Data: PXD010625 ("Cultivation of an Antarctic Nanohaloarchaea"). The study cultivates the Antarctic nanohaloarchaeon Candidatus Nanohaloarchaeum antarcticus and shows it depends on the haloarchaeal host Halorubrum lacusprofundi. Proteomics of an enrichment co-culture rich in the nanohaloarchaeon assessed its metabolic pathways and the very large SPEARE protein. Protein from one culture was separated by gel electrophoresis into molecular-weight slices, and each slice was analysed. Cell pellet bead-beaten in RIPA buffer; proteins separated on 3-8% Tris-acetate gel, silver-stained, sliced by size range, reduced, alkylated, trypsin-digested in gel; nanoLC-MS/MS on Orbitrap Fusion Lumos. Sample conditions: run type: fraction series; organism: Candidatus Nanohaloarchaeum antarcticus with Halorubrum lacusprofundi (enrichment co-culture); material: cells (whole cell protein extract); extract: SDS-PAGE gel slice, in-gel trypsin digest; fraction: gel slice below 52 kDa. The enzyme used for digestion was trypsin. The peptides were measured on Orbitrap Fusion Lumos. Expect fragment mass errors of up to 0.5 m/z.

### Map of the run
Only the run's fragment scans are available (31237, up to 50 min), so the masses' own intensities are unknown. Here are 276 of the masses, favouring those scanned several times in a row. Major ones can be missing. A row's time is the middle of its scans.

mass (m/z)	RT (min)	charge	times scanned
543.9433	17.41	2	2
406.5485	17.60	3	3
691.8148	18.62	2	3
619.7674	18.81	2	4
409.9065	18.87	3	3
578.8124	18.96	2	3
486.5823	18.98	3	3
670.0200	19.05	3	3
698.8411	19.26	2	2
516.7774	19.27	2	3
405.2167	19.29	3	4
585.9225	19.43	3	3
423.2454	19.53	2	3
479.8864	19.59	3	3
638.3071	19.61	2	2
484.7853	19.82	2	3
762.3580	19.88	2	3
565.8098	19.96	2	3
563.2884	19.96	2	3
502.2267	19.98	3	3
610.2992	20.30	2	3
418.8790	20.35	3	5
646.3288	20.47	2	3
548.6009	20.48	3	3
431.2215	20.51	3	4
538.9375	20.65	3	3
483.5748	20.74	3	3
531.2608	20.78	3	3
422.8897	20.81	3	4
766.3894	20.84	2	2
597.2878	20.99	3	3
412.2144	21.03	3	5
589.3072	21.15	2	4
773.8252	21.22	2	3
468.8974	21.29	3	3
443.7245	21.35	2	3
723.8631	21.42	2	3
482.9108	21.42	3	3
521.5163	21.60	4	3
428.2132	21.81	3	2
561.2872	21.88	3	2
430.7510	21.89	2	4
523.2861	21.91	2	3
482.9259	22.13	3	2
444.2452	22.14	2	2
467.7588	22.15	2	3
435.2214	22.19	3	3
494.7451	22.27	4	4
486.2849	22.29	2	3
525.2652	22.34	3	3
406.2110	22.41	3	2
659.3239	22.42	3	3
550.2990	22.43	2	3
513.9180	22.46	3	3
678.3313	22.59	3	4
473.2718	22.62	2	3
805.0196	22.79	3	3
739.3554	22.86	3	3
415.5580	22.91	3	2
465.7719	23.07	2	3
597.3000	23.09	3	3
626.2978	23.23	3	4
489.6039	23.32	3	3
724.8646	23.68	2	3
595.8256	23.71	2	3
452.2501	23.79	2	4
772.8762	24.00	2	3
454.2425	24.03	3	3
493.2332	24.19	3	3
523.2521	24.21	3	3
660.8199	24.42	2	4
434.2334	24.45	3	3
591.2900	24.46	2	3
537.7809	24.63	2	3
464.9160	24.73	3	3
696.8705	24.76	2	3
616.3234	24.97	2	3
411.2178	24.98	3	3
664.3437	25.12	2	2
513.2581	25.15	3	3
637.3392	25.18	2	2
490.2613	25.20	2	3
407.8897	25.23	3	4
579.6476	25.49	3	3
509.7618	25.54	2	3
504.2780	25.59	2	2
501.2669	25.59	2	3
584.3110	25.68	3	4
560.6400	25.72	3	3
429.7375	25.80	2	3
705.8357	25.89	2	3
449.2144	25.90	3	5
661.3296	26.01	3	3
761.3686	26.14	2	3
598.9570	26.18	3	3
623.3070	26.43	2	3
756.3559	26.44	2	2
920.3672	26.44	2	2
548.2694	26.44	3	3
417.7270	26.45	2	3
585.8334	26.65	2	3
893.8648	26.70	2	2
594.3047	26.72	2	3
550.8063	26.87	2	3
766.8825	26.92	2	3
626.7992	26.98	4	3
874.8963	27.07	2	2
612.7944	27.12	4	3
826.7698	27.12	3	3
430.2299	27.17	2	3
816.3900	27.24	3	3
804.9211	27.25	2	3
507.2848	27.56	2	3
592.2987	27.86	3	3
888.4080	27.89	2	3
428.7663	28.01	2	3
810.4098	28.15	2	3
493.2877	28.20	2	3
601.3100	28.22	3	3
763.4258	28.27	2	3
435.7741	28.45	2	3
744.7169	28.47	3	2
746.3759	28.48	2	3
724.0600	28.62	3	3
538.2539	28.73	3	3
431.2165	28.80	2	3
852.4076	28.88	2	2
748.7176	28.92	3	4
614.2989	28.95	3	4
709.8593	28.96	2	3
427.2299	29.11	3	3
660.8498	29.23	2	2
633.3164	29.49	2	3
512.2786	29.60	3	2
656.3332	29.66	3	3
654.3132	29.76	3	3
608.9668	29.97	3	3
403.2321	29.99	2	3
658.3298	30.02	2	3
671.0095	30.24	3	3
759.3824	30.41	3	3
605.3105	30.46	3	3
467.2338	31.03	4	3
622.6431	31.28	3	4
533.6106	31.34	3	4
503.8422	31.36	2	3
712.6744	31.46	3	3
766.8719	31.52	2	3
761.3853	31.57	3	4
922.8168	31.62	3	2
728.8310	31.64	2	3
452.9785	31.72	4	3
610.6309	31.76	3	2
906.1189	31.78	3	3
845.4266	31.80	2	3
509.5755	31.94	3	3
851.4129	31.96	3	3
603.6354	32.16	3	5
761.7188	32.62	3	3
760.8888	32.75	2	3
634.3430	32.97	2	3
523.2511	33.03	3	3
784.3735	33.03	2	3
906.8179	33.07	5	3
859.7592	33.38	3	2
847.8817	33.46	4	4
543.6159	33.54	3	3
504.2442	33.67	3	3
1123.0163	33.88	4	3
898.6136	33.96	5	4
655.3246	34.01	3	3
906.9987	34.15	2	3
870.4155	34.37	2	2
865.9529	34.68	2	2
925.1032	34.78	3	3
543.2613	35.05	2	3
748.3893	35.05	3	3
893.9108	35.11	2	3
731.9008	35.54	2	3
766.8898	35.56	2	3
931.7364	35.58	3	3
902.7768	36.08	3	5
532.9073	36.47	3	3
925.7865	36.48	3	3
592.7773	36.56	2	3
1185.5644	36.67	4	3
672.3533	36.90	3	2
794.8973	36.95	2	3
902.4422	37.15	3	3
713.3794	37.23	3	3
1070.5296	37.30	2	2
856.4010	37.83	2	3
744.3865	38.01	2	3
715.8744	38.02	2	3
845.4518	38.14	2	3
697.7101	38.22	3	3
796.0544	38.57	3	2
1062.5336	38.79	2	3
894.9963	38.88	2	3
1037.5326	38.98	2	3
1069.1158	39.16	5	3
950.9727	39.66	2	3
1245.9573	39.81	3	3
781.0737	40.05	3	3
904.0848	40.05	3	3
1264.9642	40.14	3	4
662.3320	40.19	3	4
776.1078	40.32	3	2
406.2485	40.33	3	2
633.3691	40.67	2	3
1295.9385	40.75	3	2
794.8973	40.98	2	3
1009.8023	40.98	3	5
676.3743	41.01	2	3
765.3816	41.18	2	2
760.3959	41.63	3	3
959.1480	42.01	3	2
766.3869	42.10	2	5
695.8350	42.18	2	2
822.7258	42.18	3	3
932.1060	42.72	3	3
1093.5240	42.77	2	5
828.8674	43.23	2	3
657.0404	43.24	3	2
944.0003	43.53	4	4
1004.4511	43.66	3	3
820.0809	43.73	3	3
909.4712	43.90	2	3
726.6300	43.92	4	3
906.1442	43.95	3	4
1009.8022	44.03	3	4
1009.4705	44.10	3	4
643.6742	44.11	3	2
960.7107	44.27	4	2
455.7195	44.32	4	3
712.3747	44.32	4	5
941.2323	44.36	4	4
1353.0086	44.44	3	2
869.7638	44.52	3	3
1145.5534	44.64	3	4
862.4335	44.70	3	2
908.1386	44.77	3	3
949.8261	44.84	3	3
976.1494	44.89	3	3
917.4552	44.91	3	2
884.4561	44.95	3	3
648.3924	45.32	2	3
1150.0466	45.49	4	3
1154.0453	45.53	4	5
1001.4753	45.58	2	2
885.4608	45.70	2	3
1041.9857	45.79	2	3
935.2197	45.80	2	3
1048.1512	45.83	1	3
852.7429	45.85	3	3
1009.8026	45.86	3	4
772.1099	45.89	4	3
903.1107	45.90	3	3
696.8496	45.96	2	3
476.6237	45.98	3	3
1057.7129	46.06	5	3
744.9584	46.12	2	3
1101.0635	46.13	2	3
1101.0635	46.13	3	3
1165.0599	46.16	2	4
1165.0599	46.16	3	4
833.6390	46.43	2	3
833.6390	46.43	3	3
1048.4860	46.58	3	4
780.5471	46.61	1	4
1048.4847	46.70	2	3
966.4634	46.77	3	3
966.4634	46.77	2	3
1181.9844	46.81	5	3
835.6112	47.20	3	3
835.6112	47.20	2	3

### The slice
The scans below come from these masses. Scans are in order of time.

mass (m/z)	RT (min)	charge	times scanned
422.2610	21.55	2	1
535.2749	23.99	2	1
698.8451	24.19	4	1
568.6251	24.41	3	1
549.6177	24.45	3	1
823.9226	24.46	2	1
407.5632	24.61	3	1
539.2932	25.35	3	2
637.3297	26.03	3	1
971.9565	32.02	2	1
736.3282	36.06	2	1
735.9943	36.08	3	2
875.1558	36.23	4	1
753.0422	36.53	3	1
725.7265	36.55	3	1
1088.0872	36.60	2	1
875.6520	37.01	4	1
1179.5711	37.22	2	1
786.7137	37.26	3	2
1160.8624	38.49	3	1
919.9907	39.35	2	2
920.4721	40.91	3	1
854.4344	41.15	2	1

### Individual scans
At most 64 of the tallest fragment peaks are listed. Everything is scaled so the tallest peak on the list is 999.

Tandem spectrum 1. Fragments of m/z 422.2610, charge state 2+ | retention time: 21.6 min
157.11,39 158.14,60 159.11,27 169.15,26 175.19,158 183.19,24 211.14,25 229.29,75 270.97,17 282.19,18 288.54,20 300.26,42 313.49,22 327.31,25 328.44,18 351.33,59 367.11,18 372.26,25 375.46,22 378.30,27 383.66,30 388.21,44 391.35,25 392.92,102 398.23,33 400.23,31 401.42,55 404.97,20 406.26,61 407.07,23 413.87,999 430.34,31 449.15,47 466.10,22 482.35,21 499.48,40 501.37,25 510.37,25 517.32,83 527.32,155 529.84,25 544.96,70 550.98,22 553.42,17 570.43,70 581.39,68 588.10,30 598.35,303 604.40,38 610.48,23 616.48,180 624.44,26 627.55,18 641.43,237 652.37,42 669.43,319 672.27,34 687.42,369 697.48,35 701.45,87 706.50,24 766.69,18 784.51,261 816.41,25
Putative peptide: RAVSLAAR
Assignment confidence: secure
Interpreted peaks: 687.42 (y7); 669.43 (b7); 598.35 (b6); 641.43 (a7); 616.48 (y6); 175.19 (y1); 527.32 (b5); 517.32 (y5); 581.39 (b6-NH3); 158.14 (y1-NH3); 652.37 (b7-NH3); 157.11 (y1-H2O); 430.34 (y4); 211.14 (b2-NH3); 510.37 (b5-NH3); 327.31 (b3)

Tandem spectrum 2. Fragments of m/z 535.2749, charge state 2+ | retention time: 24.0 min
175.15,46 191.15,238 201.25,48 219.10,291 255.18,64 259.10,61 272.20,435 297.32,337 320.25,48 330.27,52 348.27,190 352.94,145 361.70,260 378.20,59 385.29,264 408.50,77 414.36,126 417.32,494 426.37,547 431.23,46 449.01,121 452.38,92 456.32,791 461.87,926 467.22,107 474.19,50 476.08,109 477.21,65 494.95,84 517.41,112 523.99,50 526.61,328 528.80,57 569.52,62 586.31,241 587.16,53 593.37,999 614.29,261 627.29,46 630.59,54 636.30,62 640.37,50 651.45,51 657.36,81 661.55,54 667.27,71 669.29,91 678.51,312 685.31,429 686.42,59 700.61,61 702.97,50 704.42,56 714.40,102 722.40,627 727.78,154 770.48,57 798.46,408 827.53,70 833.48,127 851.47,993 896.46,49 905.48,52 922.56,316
Putative peptide: FAEEHAIPR
Assignment confidence: secure
Interpreted peaks: 593.37 (y5); 851.47 (y7); 461.87 (y8++); 456.32 (y4); 722.40 (y6); 426.37 (y7++); 272.20 (y2); 685.31 (b6); 798.46 (b7); 297.32 (y5++); 526.61 (parent-H2O++); 922.56 (y8); 219.10 (b2); 385.29 (y3); 614.29 (b5); 361.70 (y6++); 586.31 (a5); 191.15 (a2); 348.27 (b3); 352.94 (y6-H2O++); 833.48 (y7-H2O); 657.36 (a6); 667.27 (b6-H2O); 477.21 (b4); 255.18 (y2-NH3); 686.42 (b6 isotope); 770.48 (a7); 704.42 (y6-H2O); 905.48 (y8-NH3); 330.27 (b3-H2O); 201.25 (b2-H2O); 320.25 (a3); 175.15 (y1)

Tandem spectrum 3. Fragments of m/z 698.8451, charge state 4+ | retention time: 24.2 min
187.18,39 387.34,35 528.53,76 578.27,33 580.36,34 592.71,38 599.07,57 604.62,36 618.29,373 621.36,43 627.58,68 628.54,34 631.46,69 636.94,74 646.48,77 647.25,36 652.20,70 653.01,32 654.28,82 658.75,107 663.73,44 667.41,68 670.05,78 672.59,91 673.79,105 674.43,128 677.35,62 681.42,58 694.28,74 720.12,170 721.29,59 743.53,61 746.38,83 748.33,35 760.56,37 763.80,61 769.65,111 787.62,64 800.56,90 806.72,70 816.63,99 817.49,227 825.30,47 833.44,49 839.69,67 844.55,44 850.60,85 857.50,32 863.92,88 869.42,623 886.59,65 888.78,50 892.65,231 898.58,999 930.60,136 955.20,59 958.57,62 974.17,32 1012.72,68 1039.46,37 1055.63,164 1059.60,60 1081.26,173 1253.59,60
Putative peptide: VSGTSAKHDDQQVGKGHELADEDVLR as its M+1 isotope
Assignment confidence: secure
Interpreted peaks: 898.58 (y25+++); 869.42 (y24+++); 817.49 (y7); 1081.26 (y19++ or b21++); 720.12 (y13++); 930.60 (y8); 769.65 (y14++); 816.63 (y22+++); 800.56 (y7-NH3); 746.38 (y6); 1012.72 (y18++); 1059.60 (y9); 1253.59 (y11); 955.20 (y17++); 833.44 (y15++); 187.18 (b2); 387.34 (y3)

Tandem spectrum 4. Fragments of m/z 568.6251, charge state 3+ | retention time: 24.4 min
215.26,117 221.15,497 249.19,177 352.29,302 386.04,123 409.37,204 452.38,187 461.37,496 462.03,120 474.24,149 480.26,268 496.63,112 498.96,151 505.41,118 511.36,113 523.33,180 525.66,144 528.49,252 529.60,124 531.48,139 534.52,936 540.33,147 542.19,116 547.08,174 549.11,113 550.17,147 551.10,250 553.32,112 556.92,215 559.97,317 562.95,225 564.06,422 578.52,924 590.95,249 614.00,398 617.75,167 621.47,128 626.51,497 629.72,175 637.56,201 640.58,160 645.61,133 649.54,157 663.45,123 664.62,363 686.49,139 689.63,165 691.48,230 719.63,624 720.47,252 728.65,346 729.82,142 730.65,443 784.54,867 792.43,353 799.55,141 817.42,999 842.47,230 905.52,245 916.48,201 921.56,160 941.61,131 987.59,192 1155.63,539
Putative peptide: TFQTAPAAVPKD[Carbamidomethyl]DSAK
Assignment confidence: outside chance
Close rivals: TFQTAPAAVPKDD[Carbamidomethyl]SAK - outside chance; TFQTAPAAVPK[Carbamidomethyl]DDSAK - outside chance
Interpreted peaks, taking the likeliest candidate: 817.42 (y7); 578.52 (y11++); 1155.63 (y11); 221.15 (a2); 614.00 (y12++); 664.62 (y13++); 728.65 (y14++); 691.48 (b13-H2O++); 562.95 (parent-H2O+++); 556.92 (b11++); 409.37 (y7++); 916.48 (y8); 987.59 (y9); 249.19 (b2); 386.04 (y11+++ or b8-H2O++); 549.11 (b5)

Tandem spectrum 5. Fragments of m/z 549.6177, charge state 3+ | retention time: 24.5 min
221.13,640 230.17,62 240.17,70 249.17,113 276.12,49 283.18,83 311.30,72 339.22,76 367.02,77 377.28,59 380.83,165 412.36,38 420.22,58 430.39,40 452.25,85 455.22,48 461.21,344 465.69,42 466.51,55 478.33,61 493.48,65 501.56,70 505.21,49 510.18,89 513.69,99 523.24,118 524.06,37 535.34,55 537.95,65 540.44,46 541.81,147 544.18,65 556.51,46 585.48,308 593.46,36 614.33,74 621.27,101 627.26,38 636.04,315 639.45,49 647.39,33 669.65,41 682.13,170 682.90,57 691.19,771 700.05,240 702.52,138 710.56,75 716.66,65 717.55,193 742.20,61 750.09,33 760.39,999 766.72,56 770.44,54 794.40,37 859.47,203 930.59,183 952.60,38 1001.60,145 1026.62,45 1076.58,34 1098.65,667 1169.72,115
Putative peptide: TFQTAPAAVPKDDSAK
Assignment confidence: secure
Interpreted peaks: 760.39 (y7); 1098.65 (y11); 221.13 (a2); 461.21 (b4-NH3 or y14-H2O+++); 636.04 (y13++); 585.48 (y12++); 700.05 (y14++); 859.47 (y8); 717.55 (b7); 930.59 (y9); 380.83 (y7++); 1001.60 (y10); 1169.72 (y12); 249.17 (b2); 614.33 (b12++); 501.56 (y10++); 478.33 (b4); 377.28 (b3); 420.22 (y4); 535.34 (y5); 770.44 (b8-H2O); 430.39 (y8++)

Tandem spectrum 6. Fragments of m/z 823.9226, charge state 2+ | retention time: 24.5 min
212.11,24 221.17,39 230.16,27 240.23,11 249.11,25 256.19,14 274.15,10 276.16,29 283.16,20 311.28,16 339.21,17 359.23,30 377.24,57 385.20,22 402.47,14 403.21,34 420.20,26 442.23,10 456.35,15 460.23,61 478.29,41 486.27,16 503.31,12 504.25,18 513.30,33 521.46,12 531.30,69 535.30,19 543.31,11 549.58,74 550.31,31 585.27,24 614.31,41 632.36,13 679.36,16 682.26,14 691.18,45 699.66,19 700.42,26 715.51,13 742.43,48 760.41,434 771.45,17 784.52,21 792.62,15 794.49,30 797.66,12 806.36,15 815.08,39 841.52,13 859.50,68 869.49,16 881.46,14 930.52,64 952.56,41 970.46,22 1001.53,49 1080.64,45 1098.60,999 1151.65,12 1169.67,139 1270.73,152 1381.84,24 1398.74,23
The same neutral mass as scan 5, in a different charge state and at about the same time. Shared peaks include that scan's y4, y5, y7, y9, y10, y11, y12 and y12++.
Putative peptide: TFQTAPAAVPKDDSAK
Assignment confidence: secure
Interpreted peaks: 1098.60 (y11); 760.41 (y7); 1270.73 (y13); 1169.67 (y12); 531.30 (b5-H2O); 930.52 (y9); 460.23 (b4-H2O); 377.24 (b3); 1001.53 (y10); 742.43 (y7-H2O); 1080.64 (y11-H2O); 478.29 (b4); 221.17 (a2); 815.08 (parent-H2O++); 403.21 (y4-NH3); 359.23 (b3-H2O); 700.42 (b7-NH3); 420.20 (y4); 249.11 (b2); 585.27 (y12++); 1381.84 (y14-NH3); 1398.74 (y14); 535.30 (y5)

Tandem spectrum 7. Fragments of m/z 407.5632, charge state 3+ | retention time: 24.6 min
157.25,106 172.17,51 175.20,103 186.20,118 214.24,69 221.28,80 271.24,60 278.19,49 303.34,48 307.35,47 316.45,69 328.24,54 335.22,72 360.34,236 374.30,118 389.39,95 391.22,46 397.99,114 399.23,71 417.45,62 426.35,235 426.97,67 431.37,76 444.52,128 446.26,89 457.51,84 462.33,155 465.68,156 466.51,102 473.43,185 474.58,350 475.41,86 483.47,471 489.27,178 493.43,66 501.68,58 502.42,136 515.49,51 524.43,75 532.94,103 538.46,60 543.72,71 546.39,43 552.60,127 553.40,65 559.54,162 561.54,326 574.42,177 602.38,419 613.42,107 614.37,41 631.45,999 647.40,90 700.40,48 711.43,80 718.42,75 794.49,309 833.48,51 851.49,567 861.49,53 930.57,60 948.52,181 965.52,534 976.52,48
Putative peptide: VGVNGYGTIGKR
Assignment confidence: secure
Interpreted peaks: 631.45 (y6); 851.49 (y8); 965.52 (y9); 483.47 (y9++); 561.54 (y11++); 794.49 (y7); 360.34 (y3); 426.35 (y8++); 473.43 (y4); 948.52 (y9-NH3); 574.42 (y5); 397.99 (y7++); 613.42 (y6-H2O); 157.25 (b2 or y1-H2O); 532.94 (y10++); 175.20 (y1); 647.40 (b7); 431.37 (b9++); 316.45 (y6++); 861.49 (b9); 303.34 (y2)

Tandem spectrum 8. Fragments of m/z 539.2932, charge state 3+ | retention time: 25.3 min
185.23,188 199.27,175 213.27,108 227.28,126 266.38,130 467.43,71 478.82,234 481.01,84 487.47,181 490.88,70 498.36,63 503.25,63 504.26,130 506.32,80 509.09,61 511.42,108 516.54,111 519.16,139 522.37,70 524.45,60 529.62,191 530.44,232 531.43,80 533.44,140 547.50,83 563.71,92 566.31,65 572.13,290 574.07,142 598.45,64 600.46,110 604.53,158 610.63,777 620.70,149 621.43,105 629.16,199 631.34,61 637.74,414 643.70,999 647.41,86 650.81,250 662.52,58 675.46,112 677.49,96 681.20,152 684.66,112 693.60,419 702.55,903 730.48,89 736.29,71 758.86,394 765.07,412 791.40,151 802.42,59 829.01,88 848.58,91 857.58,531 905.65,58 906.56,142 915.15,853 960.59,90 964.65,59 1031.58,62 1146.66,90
Putative peptide: VLEQDATTDGVAIRK
Assignment confidence: secure
Interpreted peaks: 643.70 (y6); 702.55 (y13++); 693.60 (y13-H2O++); 637.74 (y12++); 758.86 (y7 or y14++); 629.16 (y12-H2O++); 185.23 (a2); 487.47 (y4 or b9++); 574.07 (y11++); 213.27 (b2); 960.59 (y9); 1146.66 (y11); 481.01 (y9++)

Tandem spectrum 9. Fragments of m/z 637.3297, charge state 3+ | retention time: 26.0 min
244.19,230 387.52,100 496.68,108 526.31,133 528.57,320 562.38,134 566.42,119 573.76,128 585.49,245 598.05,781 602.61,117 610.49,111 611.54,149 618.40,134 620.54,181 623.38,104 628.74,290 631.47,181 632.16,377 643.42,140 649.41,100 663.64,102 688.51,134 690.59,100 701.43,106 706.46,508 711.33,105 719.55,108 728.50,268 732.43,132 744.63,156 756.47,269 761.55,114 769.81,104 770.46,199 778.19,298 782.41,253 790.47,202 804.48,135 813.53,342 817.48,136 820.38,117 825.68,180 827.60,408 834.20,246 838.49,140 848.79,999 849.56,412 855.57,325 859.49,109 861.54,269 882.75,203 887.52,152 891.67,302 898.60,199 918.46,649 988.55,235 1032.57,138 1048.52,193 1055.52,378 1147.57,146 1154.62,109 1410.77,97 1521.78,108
Putative peptide: KQDSAILVHGPDNYQPK
Assignment confidence: secure
Interpreted peaks: 918.46 (y8); 827.60 (y15++); 1055.52 (y9); 855.57 (b8); 528.57 (y9++); 891.67 (y16++); 756.47 (b7); 861.54 (y7); 728.50 (a7); 834.20 (b15++); 244.19 (y2); 882.75 (b16++ or y16-H2O++); 643.42 (b6); 838.49 (b8-NH3); 1032.57 (b10-NH3); 688.51 (b13++); 573.76 (b11++); 1154.62 (y10); 496.68 (b9++); 1521.78 (y14-NH3 or b14-NH3); 769.81 (y14++ or b14++); 649.41 (y5)

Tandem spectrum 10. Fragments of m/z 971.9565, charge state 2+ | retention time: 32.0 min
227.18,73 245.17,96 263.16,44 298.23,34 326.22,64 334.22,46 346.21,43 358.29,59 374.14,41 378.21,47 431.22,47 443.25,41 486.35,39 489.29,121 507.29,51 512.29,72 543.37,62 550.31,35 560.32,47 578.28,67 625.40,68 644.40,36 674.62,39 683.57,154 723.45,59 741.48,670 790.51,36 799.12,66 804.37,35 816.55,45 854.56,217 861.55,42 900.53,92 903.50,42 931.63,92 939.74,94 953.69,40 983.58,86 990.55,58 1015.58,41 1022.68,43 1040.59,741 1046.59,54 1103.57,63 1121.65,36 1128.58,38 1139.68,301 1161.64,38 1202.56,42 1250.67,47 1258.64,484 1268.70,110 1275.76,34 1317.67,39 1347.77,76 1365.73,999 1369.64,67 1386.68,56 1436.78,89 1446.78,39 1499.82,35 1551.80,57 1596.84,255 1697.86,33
Putative peptide: EDFDAPEVGELPTGQGGPK
Assignment confidence: secure
Interpreted peaks: 1365.73 (y14); 1040.59 (y11); 741.48 (y8); 1139.68 (y12); 854.56 (y9); 683.57 (y14++); 489.29 (b4-H2O); 1268.70 (y13); 245.17 (b2); 1436.78 (y15); 983.58 (y10); 1347.77 (y14-H2O); 578.28 (b5); 543.37 (y6); 723.45 (y8-H2O); 358.29 (y4); 1551.80 (y16); 507.29 (b4); 560.32 (b5-H2O); 1250.67 (y13-H2O); 1022.68 (y11-H2O); 1202.56 (b11); 903.50 (b8); 374.14 (b3-H2O); 486.35 (y5); 1121.65 (y12-H2O); 644.40 (y7); 550.31 (a5); 804.37 (b7)

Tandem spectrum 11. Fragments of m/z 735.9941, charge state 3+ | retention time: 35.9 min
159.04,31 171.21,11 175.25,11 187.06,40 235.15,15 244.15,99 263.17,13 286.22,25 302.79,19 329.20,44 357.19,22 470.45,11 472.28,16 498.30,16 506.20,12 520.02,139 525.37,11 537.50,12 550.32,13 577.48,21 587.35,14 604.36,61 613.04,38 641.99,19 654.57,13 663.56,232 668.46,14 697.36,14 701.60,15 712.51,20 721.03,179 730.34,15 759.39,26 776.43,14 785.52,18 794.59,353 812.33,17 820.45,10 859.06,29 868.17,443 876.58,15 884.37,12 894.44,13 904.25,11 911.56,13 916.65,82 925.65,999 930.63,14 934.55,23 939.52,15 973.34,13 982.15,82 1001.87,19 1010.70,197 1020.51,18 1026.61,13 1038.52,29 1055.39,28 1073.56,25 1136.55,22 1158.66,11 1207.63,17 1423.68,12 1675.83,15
Putative peptide: DAGIDFFDTADVYGDGRSER
Assignment confidence: secure
Interpreted peaks: 925.65 (y16++); 868.17 (y15++); 794.59 (y14++); 663.56 (y12++); 1010.70 (y18++); 721.03 (y13++); 520.02 (y9++); 244.15 (b3); 916.65 (y16-H2O++); 982.15 (y17++); 604.36 (y5); 329.20 (a4); 187.06 (b2); 613.04 (y11++); 159.04 (a2); 1038.52 (y9); 859.06 (y15-H2O++); 759.39 (y7-NH3); 286.22 (y2-H2O); 1136.55 (y10-NH3); 357.19 (b4); 577.48 (y10++)

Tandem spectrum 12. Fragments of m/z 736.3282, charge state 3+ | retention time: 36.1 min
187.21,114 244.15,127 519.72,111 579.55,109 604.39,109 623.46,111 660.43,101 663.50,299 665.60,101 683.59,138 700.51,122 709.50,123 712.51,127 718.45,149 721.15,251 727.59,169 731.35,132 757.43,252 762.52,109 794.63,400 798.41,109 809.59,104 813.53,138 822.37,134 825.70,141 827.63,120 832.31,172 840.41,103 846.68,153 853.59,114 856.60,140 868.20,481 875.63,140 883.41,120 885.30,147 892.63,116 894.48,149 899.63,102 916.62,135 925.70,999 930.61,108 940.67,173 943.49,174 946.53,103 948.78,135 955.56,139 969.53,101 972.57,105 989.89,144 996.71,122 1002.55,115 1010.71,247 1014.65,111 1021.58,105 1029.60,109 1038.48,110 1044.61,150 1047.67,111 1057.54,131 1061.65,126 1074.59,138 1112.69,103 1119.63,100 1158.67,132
Putative peptide: DAGIDFFDTADVYGDGRSER as its M+1 isotope
Assignment confidence: probable
Interpreted peaks: 925.70 (y16++); 868.20 (y15++); 794.63 (y14++); 663.50 (y12++); 721.15 (y13++); 1010.71 (y18++); 244.15 (b3); 187.21 (b2); 1038.48 (y9); 604.39 (y5)

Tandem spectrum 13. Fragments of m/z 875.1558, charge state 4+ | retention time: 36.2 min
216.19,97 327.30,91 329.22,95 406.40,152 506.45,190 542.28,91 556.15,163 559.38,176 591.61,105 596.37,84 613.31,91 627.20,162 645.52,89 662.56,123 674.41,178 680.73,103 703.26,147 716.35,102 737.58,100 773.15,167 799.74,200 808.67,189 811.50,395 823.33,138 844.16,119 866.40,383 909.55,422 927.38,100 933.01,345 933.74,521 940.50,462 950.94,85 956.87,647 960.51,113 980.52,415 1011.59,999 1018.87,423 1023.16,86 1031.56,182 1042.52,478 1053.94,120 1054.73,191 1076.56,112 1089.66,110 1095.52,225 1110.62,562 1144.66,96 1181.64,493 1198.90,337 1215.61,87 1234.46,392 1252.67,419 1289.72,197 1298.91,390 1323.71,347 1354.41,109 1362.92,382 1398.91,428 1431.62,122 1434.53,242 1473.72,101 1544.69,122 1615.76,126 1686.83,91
Putative peptide: TNGTADAAAEEASSDARADGEALAAAVAEHDEALAR
Assignment confidence: secure
Interpreted peaks: 1011.59 (y9); 956.87 (y29+++); 1110.62 (y10); 1181.64 (y11); 1042.52 (y32+++); 940.50 (y8); 1398.91 (y28++); 1018.87 (y20++ or y31+++); 909.55 (y27+++); 1252.67 (y12); 980.52 (b31+++ or y30+++); 811.50 (y7); 1234.46 (y25++); 1298.91 (y26++); 866.40 (y26+++); 1362.92 (y27++); 1323.71 (y13); 933.01 (y28+++); 1198.90 (y24++); 1434.53 (y29++); 799.74 (y24+++); 1289.72 (y26-H2O++); 506.45 (y9++); 1031.56 (b11 or b22++); 674.41 (y6); 559.38 (y5); 406.40 (y7++); 703.26 (y21+++); 823.33 (y25+++); 662.56 (y13++); 1053.94 (y21++); 1354.41 (y27-H2O++); 591.61 (y11++); 216.19 (b2); 542.28 (b6-H2O); 613.31 (b7-H2O)

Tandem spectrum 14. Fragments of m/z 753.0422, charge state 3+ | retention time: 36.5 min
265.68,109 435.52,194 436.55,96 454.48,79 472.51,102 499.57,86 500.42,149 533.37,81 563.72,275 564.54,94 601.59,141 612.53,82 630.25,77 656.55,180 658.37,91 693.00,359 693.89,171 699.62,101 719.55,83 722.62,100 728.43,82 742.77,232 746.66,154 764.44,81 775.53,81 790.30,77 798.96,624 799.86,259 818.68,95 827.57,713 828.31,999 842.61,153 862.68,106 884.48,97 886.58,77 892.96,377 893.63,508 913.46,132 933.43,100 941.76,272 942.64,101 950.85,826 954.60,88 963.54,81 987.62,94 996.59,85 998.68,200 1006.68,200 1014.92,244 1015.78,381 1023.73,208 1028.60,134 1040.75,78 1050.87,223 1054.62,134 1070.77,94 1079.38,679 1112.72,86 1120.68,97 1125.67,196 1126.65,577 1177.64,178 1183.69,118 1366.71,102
Putative peptide: VGAEDMGPDAISDN[Deamidated]IDVIIRR
Assignment confidence: uncertain
Interpreted peaks: 828.31 (y15++); 950.85 (y17++); 1079.38 (y20++); 893.63 (y16++); 1015.78 (y18++); 1050.87 (y19++); 1006.68 (y18-H2O++); 656.55 (y5); 500.42 (y8++); 601.59 (y10++); 472.51 (b10++); 884.48 (y7); 658.37 (y11++); 790.30 (y14-H2O++); 630.25 (b13++)

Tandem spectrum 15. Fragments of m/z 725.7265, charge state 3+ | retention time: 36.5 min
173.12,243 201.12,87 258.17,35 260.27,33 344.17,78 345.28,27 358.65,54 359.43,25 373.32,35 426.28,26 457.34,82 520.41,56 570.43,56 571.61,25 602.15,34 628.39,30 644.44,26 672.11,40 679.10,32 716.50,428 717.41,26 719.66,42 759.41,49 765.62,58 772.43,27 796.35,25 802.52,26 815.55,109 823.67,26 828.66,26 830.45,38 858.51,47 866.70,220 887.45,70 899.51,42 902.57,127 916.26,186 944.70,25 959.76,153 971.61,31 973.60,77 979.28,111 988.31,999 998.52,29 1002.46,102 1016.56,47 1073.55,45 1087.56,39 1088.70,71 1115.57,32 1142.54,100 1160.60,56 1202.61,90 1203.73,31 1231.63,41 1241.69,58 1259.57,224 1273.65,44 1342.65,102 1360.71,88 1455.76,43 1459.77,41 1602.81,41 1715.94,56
Putative peptide: SLGSVSDRVADDASVPVFLIK
Assignment confidence: secure
Interpreted peaks: 988.31 (y19++); 716.50 (y6); 173.12 (a2); 866.70 (y16++); 916.26 (y17++); 959.76 (y18++); 902.57 (y8); 979.28 (y19-H2O++); 815.55 (y7); 1342.65 (b14-H2O); 1202.61 (b12); 1360.71 (b14); 201.12 (b2); 973.60 (y9); 1088.70 (y10); 765.62 (y14++); 520.41 (y4); 1273.65 (b13); 1459.77 (b15); 1087.56 (b11); 258.17 (b3); 373.32 (y3); 260.27 (y2); 828.66 (b17++); 717.41 (y6 isotope); 802.52 (b8); 426.28 (b5-H2O)

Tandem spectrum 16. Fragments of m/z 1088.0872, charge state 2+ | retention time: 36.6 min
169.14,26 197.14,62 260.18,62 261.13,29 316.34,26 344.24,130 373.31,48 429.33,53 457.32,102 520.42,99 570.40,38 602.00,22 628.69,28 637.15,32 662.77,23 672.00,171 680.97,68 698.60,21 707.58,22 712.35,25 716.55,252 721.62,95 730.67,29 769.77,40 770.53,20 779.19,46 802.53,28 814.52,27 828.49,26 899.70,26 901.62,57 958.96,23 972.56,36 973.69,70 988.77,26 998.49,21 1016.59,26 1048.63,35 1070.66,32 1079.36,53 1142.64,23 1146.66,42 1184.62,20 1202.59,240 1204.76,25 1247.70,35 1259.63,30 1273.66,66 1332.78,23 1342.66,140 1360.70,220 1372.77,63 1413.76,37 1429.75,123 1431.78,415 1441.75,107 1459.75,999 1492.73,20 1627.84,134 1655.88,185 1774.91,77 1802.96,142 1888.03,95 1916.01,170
Same neutral mass as scan 15, at another charge and at about the same time. Shared peaks include that scan's b14, b15, b17++, y2, y3, y4, y6 and y9.
Putative peptide: SLGSVSDRVADDASVPVFLIK
Assignment confidence: secure
Interpreted peaks: 1459.75 (b15); 1431.78 (a15); 716.55 (y6); 1202.59 (b12); 1360.70 (b14); 1655.88 (b17); 672.00 (b14-H2O++); 1916.01 (b19); 1802.96 (b18); 1342.66 (b14-H2O); 1627.84 (a17 or y15-NH3); 1441.75 (b15-H2O); 520.42 (y4); 1888.03 (a19); 721.62 (b15-H2O++); 1774.91 (a18); 973.69 (y9); 680.97 (b14++); 1273.66 (b13); 260.18 (y2); 901.62 (b9); 1079.36 (parent-H2O++); 373.31 (y3); 972.56 (b10); 802.53 (b8); 828.49 (b17++); 1332.78 (a14); 698.60 (y6-H2O); 1184.62 (b12-H2O)

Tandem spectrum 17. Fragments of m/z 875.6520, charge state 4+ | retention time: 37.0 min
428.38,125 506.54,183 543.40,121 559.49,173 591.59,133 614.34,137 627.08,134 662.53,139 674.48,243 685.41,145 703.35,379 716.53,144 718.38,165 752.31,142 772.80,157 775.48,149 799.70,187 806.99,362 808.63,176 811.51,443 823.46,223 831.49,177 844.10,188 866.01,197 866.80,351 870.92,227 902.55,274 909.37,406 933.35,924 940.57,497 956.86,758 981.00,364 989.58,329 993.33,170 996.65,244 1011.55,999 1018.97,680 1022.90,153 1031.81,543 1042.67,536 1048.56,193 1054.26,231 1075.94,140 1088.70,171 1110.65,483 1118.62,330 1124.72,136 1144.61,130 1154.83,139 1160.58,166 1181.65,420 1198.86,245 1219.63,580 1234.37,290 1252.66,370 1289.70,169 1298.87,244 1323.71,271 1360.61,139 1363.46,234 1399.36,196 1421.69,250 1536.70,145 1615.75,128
Putative peptide: TN[Deamidated]GTADAAAEEASSDARADGEALAAAVAEHDEALAR as its M+1 isotope
Assignment confidence: probable
Interpreted peaks: 1011.55 (y9); 956.86 (y29+++); 1018.97 (y20++ or y31+++); 1031.81 (b22++); 940.57 (y8 or y19++); 1110.65 (y10); 811.51 (y7); 1181.65 (y11); 909.37 (y27+++); 703.35 (b8); 1252.66 (y12); 981.00 (b31+++); 1234.37 (y25++); 1323.71 (y13); 1198.86 (y24++); 996.65 (b21++); 1298.87 (y26++); 674.48 (y6); 1363.46 (y27++); 1054.26 (y21++); 870.92 (parent-H2O++++); 823.46 (y25+++); 799.70 (y24+++); 506.54 (y9++); 559.49 (y5); 1088.70 (b23++); 1289.70 (y26-H2O++); 685.41 (b8-H2O); 1075.94 (y33+++); 662.53 (y13++); 614.34 (b7-H2O); 627.08 (y12++); 591.59 (y11++)

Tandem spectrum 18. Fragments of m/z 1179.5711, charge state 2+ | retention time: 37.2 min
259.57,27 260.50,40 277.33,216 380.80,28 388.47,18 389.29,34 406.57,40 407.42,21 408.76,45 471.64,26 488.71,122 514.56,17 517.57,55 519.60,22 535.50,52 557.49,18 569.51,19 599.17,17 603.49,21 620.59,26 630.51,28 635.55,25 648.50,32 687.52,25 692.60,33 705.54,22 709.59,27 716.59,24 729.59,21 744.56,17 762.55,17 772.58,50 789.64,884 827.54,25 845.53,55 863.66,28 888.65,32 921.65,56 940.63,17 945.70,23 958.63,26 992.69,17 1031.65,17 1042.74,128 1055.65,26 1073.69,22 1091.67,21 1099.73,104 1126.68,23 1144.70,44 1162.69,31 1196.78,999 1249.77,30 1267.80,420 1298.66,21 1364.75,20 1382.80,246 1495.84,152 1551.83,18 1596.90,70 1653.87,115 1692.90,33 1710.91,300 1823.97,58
Putative peptide: EFEELGGTLDAPGPGVPGFPDTR
Assignment confidence: secure
Interpreted peaks: 1196.78 (y12); 789.64 (y7); 1267.80 (y13); 1710.91 (y18); 1382.80 (y14); 277.33 (b2); 1495.84 (y15); 1042.74 (y10); 488.71 (y4); 1653.87 (y17); 1099.73 (y11); 1596.90 (y16); 1823.97 (y19); 845.53 (b8-H2O); 535.50 (b4); 772.58 (y7-NH3); 1144.70 (b11-H2O); 406.57 (b3); 1692.90 (y18-H2O); 692.60 (y6); 888.65 (y8); 648.50 (b5); 1162.69 (b11); 1249.77 (y13-H2O); 630.51 (b5-H2O); 863.66 (b8); 620.59 (a5); 958.63 (b9-H2O); 635.55 (y5); 687.52 (b6-H2O); 827.54 (y17++); 945.70 (y9); 1073.69 (b10-H2O); 705.54 (b6); 1091.67 (b10); 1298.66 (b13-H2O); 1364.75 (y14-H2O); 1551.83 (b16-H2O); 744.56 (b7-H2O); 762.55 (b7)

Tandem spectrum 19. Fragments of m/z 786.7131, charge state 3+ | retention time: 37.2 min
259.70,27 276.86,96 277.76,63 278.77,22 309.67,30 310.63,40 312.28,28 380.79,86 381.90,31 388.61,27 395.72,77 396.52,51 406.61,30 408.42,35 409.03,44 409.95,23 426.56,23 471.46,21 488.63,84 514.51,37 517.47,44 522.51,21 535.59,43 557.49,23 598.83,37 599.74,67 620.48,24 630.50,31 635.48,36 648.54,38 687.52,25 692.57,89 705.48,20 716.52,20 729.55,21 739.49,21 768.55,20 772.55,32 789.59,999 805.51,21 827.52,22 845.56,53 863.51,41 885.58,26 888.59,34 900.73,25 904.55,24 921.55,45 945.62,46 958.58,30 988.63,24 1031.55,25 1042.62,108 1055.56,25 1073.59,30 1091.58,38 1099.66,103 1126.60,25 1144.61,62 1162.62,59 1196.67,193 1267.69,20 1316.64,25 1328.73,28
Same neutral mass as scan 18, at another charge and at about the same time. Recurring here: that scan's y7, y8, y9, y10, y11, y12, y13 and y17++.
Putative peptide: EFEELGGTLDAPGPGVPGFPDTR
Assignment confidence: secure
Interpreted peaks: 789.59 (y7); 1196.67 (y12); 1042.62 (y10); 1099.66 (y11); 692.57 (y6); 488.63 (y4 or b9++); 1162.62 (b11); 845.56 (b8-H2O); 945.62 (y9); 863.51 (b8); 1091.58 (b10); 648.54 (b5); 635.48 (y5); 888.59 (y8); 958.58 (b9-H2O); 1073.59 (b10-H2O); 687.52 (b6-H2O); 1316.64 (b13); 827.52 (y17++); 1267.69 (y13); 705.48 (b6)

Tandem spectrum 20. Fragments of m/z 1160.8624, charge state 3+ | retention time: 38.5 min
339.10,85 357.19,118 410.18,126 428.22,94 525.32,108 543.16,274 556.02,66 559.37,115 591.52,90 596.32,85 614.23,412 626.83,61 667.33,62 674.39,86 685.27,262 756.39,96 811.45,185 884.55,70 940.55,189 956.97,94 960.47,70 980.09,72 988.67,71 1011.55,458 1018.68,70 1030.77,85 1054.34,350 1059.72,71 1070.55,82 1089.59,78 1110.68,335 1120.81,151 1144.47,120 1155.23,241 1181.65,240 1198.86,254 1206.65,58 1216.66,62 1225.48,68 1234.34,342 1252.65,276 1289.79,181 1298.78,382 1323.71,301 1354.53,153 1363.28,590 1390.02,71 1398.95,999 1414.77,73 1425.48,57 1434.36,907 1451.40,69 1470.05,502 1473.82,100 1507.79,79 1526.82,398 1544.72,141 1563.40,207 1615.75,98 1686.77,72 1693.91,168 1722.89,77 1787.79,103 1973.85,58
Compared with scan 13, the neutral mass is about 17.03 Da lighter. Recurring here: that scan's y13, y21++, y24++, y25++, y26++, y27++, y28++ and y29++.
Putative peptide: TN[Ammonia-loss]GTADAAAEEASSDARADGEALAAAVAEHDEALAR
Assignment confidence: favoured
Interpreted peaks: 1398.95 (y28++); 1434.36 (y29++); 1363.28 (y27++); 1470.05 (y30++); 1011.55 (y9); 614.23 (b7); 1298.78 (y26++); 1054.34 (y21++); 1234.34 (y25++); 1110.68 (y10); 1323.71 (y13); 1252.65 (y12); 543.16 (b6); 685.27 (b8); 1198.86 (y24++); 1181.65 (y11); 940.55 (y8 or y19++); 811.45 (y7); 1289.79 (y26-H2O++); 1693.91 (y17); 410.18 (b5-H2O); 1144.47 (a13); 357.19 (b4); 559.37 (y5); 525.32 (b6-H2O); 1787.79 (b19); 756.39 (b9); 428.22 (b5); 591.52 (y11++); 674.39 (y6); 339.10 (b4-H2O); 596.32 (b7-H2O); 1507.79 (y15); 556.02 (y10++); 667.33 (b8-H2O); 626.83 (y12++); 1973.85 (b21)

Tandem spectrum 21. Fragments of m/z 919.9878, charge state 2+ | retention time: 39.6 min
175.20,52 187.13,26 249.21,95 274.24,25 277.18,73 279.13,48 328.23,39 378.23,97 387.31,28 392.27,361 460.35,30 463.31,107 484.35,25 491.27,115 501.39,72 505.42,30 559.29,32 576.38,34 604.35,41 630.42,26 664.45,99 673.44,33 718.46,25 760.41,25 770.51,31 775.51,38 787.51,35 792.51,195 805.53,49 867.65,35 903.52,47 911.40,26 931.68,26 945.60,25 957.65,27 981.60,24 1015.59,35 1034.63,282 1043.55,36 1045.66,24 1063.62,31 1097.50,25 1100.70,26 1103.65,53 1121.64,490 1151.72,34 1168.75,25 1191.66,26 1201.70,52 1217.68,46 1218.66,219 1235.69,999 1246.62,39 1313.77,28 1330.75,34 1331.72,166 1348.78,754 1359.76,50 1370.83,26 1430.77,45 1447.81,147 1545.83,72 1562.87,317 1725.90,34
Putative peptide: IYDVLNSIEQYNLVR
Assignment confidence: secure
Interpreted peaks: 1235.69 (y10); 1348.78 (y11); 1121.64 (y9); 392.27 (b3); 1562.87 (y13); 1034.63 (y8); 1218.66 (y10-NH3); 792.51 (y6); 1331.72 (y11-NH3); 1447.81 (y12); 491.27 (b4); 463.31 (a4); 664.45 (y5); 249.21 (a2); 277.18 (b2); 501.39 (y4); 1545.83 (y13-NH3); 1103.65 (y9-H2O); 175.20 (y1); 805.53 (b7); 903.52 (y7-H2O); 1217.68 (y10-H2O); 1430.77 (y12-NH3); 604.35 (b5); 775.51 (y6-NH3); 787.51 (b7-H2O); 1330.75 (y11-H2O); 576.38 (a5); 1725.90 (y14); 387.31 (y3); 718.46 (b6); 484.35 (y4-NH3); 274.24 (y2)

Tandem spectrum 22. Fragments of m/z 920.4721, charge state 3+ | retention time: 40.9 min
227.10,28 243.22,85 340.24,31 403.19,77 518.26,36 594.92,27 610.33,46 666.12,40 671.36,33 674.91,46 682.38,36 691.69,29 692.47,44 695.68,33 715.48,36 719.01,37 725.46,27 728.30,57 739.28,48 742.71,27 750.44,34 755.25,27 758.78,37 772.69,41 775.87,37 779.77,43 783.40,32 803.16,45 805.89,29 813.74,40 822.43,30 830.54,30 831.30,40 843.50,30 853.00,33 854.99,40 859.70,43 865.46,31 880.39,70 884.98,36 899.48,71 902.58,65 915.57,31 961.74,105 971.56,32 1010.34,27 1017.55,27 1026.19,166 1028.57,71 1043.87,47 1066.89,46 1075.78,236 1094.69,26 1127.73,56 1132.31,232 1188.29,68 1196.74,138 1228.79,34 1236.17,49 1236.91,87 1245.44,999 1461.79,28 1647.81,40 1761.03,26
Putative peptide: GGGVPELVEYTNRFLVGENPLDVER
Assignment confidence: secure
Interpreted peaks: 1245.44 (y21++); 1075.78 (y18++); 1132.31 (y19++); 1026.19 (y17++); 1196.74 (y20++); 961.74 (y16++); 1236.91 (y21-NH3++); 243.22 (a4); 403.19 (y3); 1028.57 (y9); 728.30 (y6); 1127.73 (y10); 610.33 (b7); 772.69 (y13++); 518.26 (y4); 1228.79 (b23++); 971.56 (y8); 340.24 (a5)

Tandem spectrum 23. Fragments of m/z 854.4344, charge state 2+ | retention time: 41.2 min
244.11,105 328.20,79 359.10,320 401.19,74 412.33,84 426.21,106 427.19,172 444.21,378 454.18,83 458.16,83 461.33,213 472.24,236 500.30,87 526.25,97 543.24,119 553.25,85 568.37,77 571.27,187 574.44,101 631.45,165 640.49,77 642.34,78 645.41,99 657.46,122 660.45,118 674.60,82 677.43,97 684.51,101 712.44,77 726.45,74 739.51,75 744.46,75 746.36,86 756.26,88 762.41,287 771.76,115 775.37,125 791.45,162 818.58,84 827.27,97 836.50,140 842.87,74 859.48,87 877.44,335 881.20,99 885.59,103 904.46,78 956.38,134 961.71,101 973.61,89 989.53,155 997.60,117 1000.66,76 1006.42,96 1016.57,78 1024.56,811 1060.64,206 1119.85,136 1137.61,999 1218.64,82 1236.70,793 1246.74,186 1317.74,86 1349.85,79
Putative peptide: AGDDIVIFDMGLNLSK
Assignment confidence: secure
Interpreted peaks: 1137.61 (y10); 1024.56 (y9); 1236.70 (y11); 444.21 (a5); 877.44 (y8); 359.10 (b4); 762.41 (y7); 472.24 (b5); 461.33 (y4); 571.27 (b6); 631.45 (y6); 543.24 (a6); 244.11 (b3); 574.44 (y5); 684.51 (b7); 859.48 (y8-H2O); 553.25 (b6-H2O); 454.18 (b5-H2O); 1218.64 (y11-H2O); 1349.85 (y12); 744.46 (y7-H2O)

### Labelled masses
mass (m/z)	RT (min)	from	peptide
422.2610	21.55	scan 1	RAVSLAAR
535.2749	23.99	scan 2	FAEEHAIPR
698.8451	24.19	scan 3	VSGTSAKHDDQQVGKGHELADEDVLR as its M+1 isotope
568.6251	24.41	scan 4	TFQTAPAAVPKD[Carbamidomethyl]DSAK (only a guess)
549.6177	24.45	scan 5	TFQTAPAAVPKDDSAK
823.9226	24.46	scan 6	TFQTAPAAVPKDDSAK
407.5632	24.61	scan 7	VGVNGYGTIGKR
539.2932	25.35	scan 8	VLEQDATTDGVAIRK
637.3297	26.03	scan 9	KQDSAILVHGPDNYQPK
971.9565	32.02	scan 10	EDFDAPEVGELPTGQGGPK
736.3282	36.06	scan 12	DAGIDFFDTADVYGDGRSER as its M+1 isotope
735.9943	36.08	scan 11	DAGIDFFDTADVYGDGRSER
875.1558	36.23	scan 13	TNGTADAAAEEASSDARADGEALAAAVAEHDEALAR
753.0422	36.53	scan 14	VGAEDMGPDAISDN[Deamidated]IDVIIRR (uncertain)
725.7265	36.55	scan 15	SLGSVSDRVADDASVPVFLIK
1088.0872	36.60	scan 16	SLGSVSDRVADDASVPVFLIK
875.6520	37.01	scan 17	TN[Deamidated]GTADAAAEEASSDARADGEALAAAVAEHDEALAR as its M+1 isotope
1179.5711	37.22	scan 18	EFEELGGTLDAPGPGVPGFPDTR
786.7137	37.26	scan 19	EFEELGGTLDAPGPGVPGFPDTR
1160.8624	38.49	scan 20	TN[Ammonia-loss]GTADAAAEEASSDARADGEALAAAVAEHDEALAR (uncertain)
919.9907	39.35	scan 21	IYDVLNSIEQYNLVR
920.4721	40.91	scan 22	GGGVPELVEYTNRFLVGENPLDVER
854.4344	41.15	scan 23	AGDDIVIFDMGLNLSK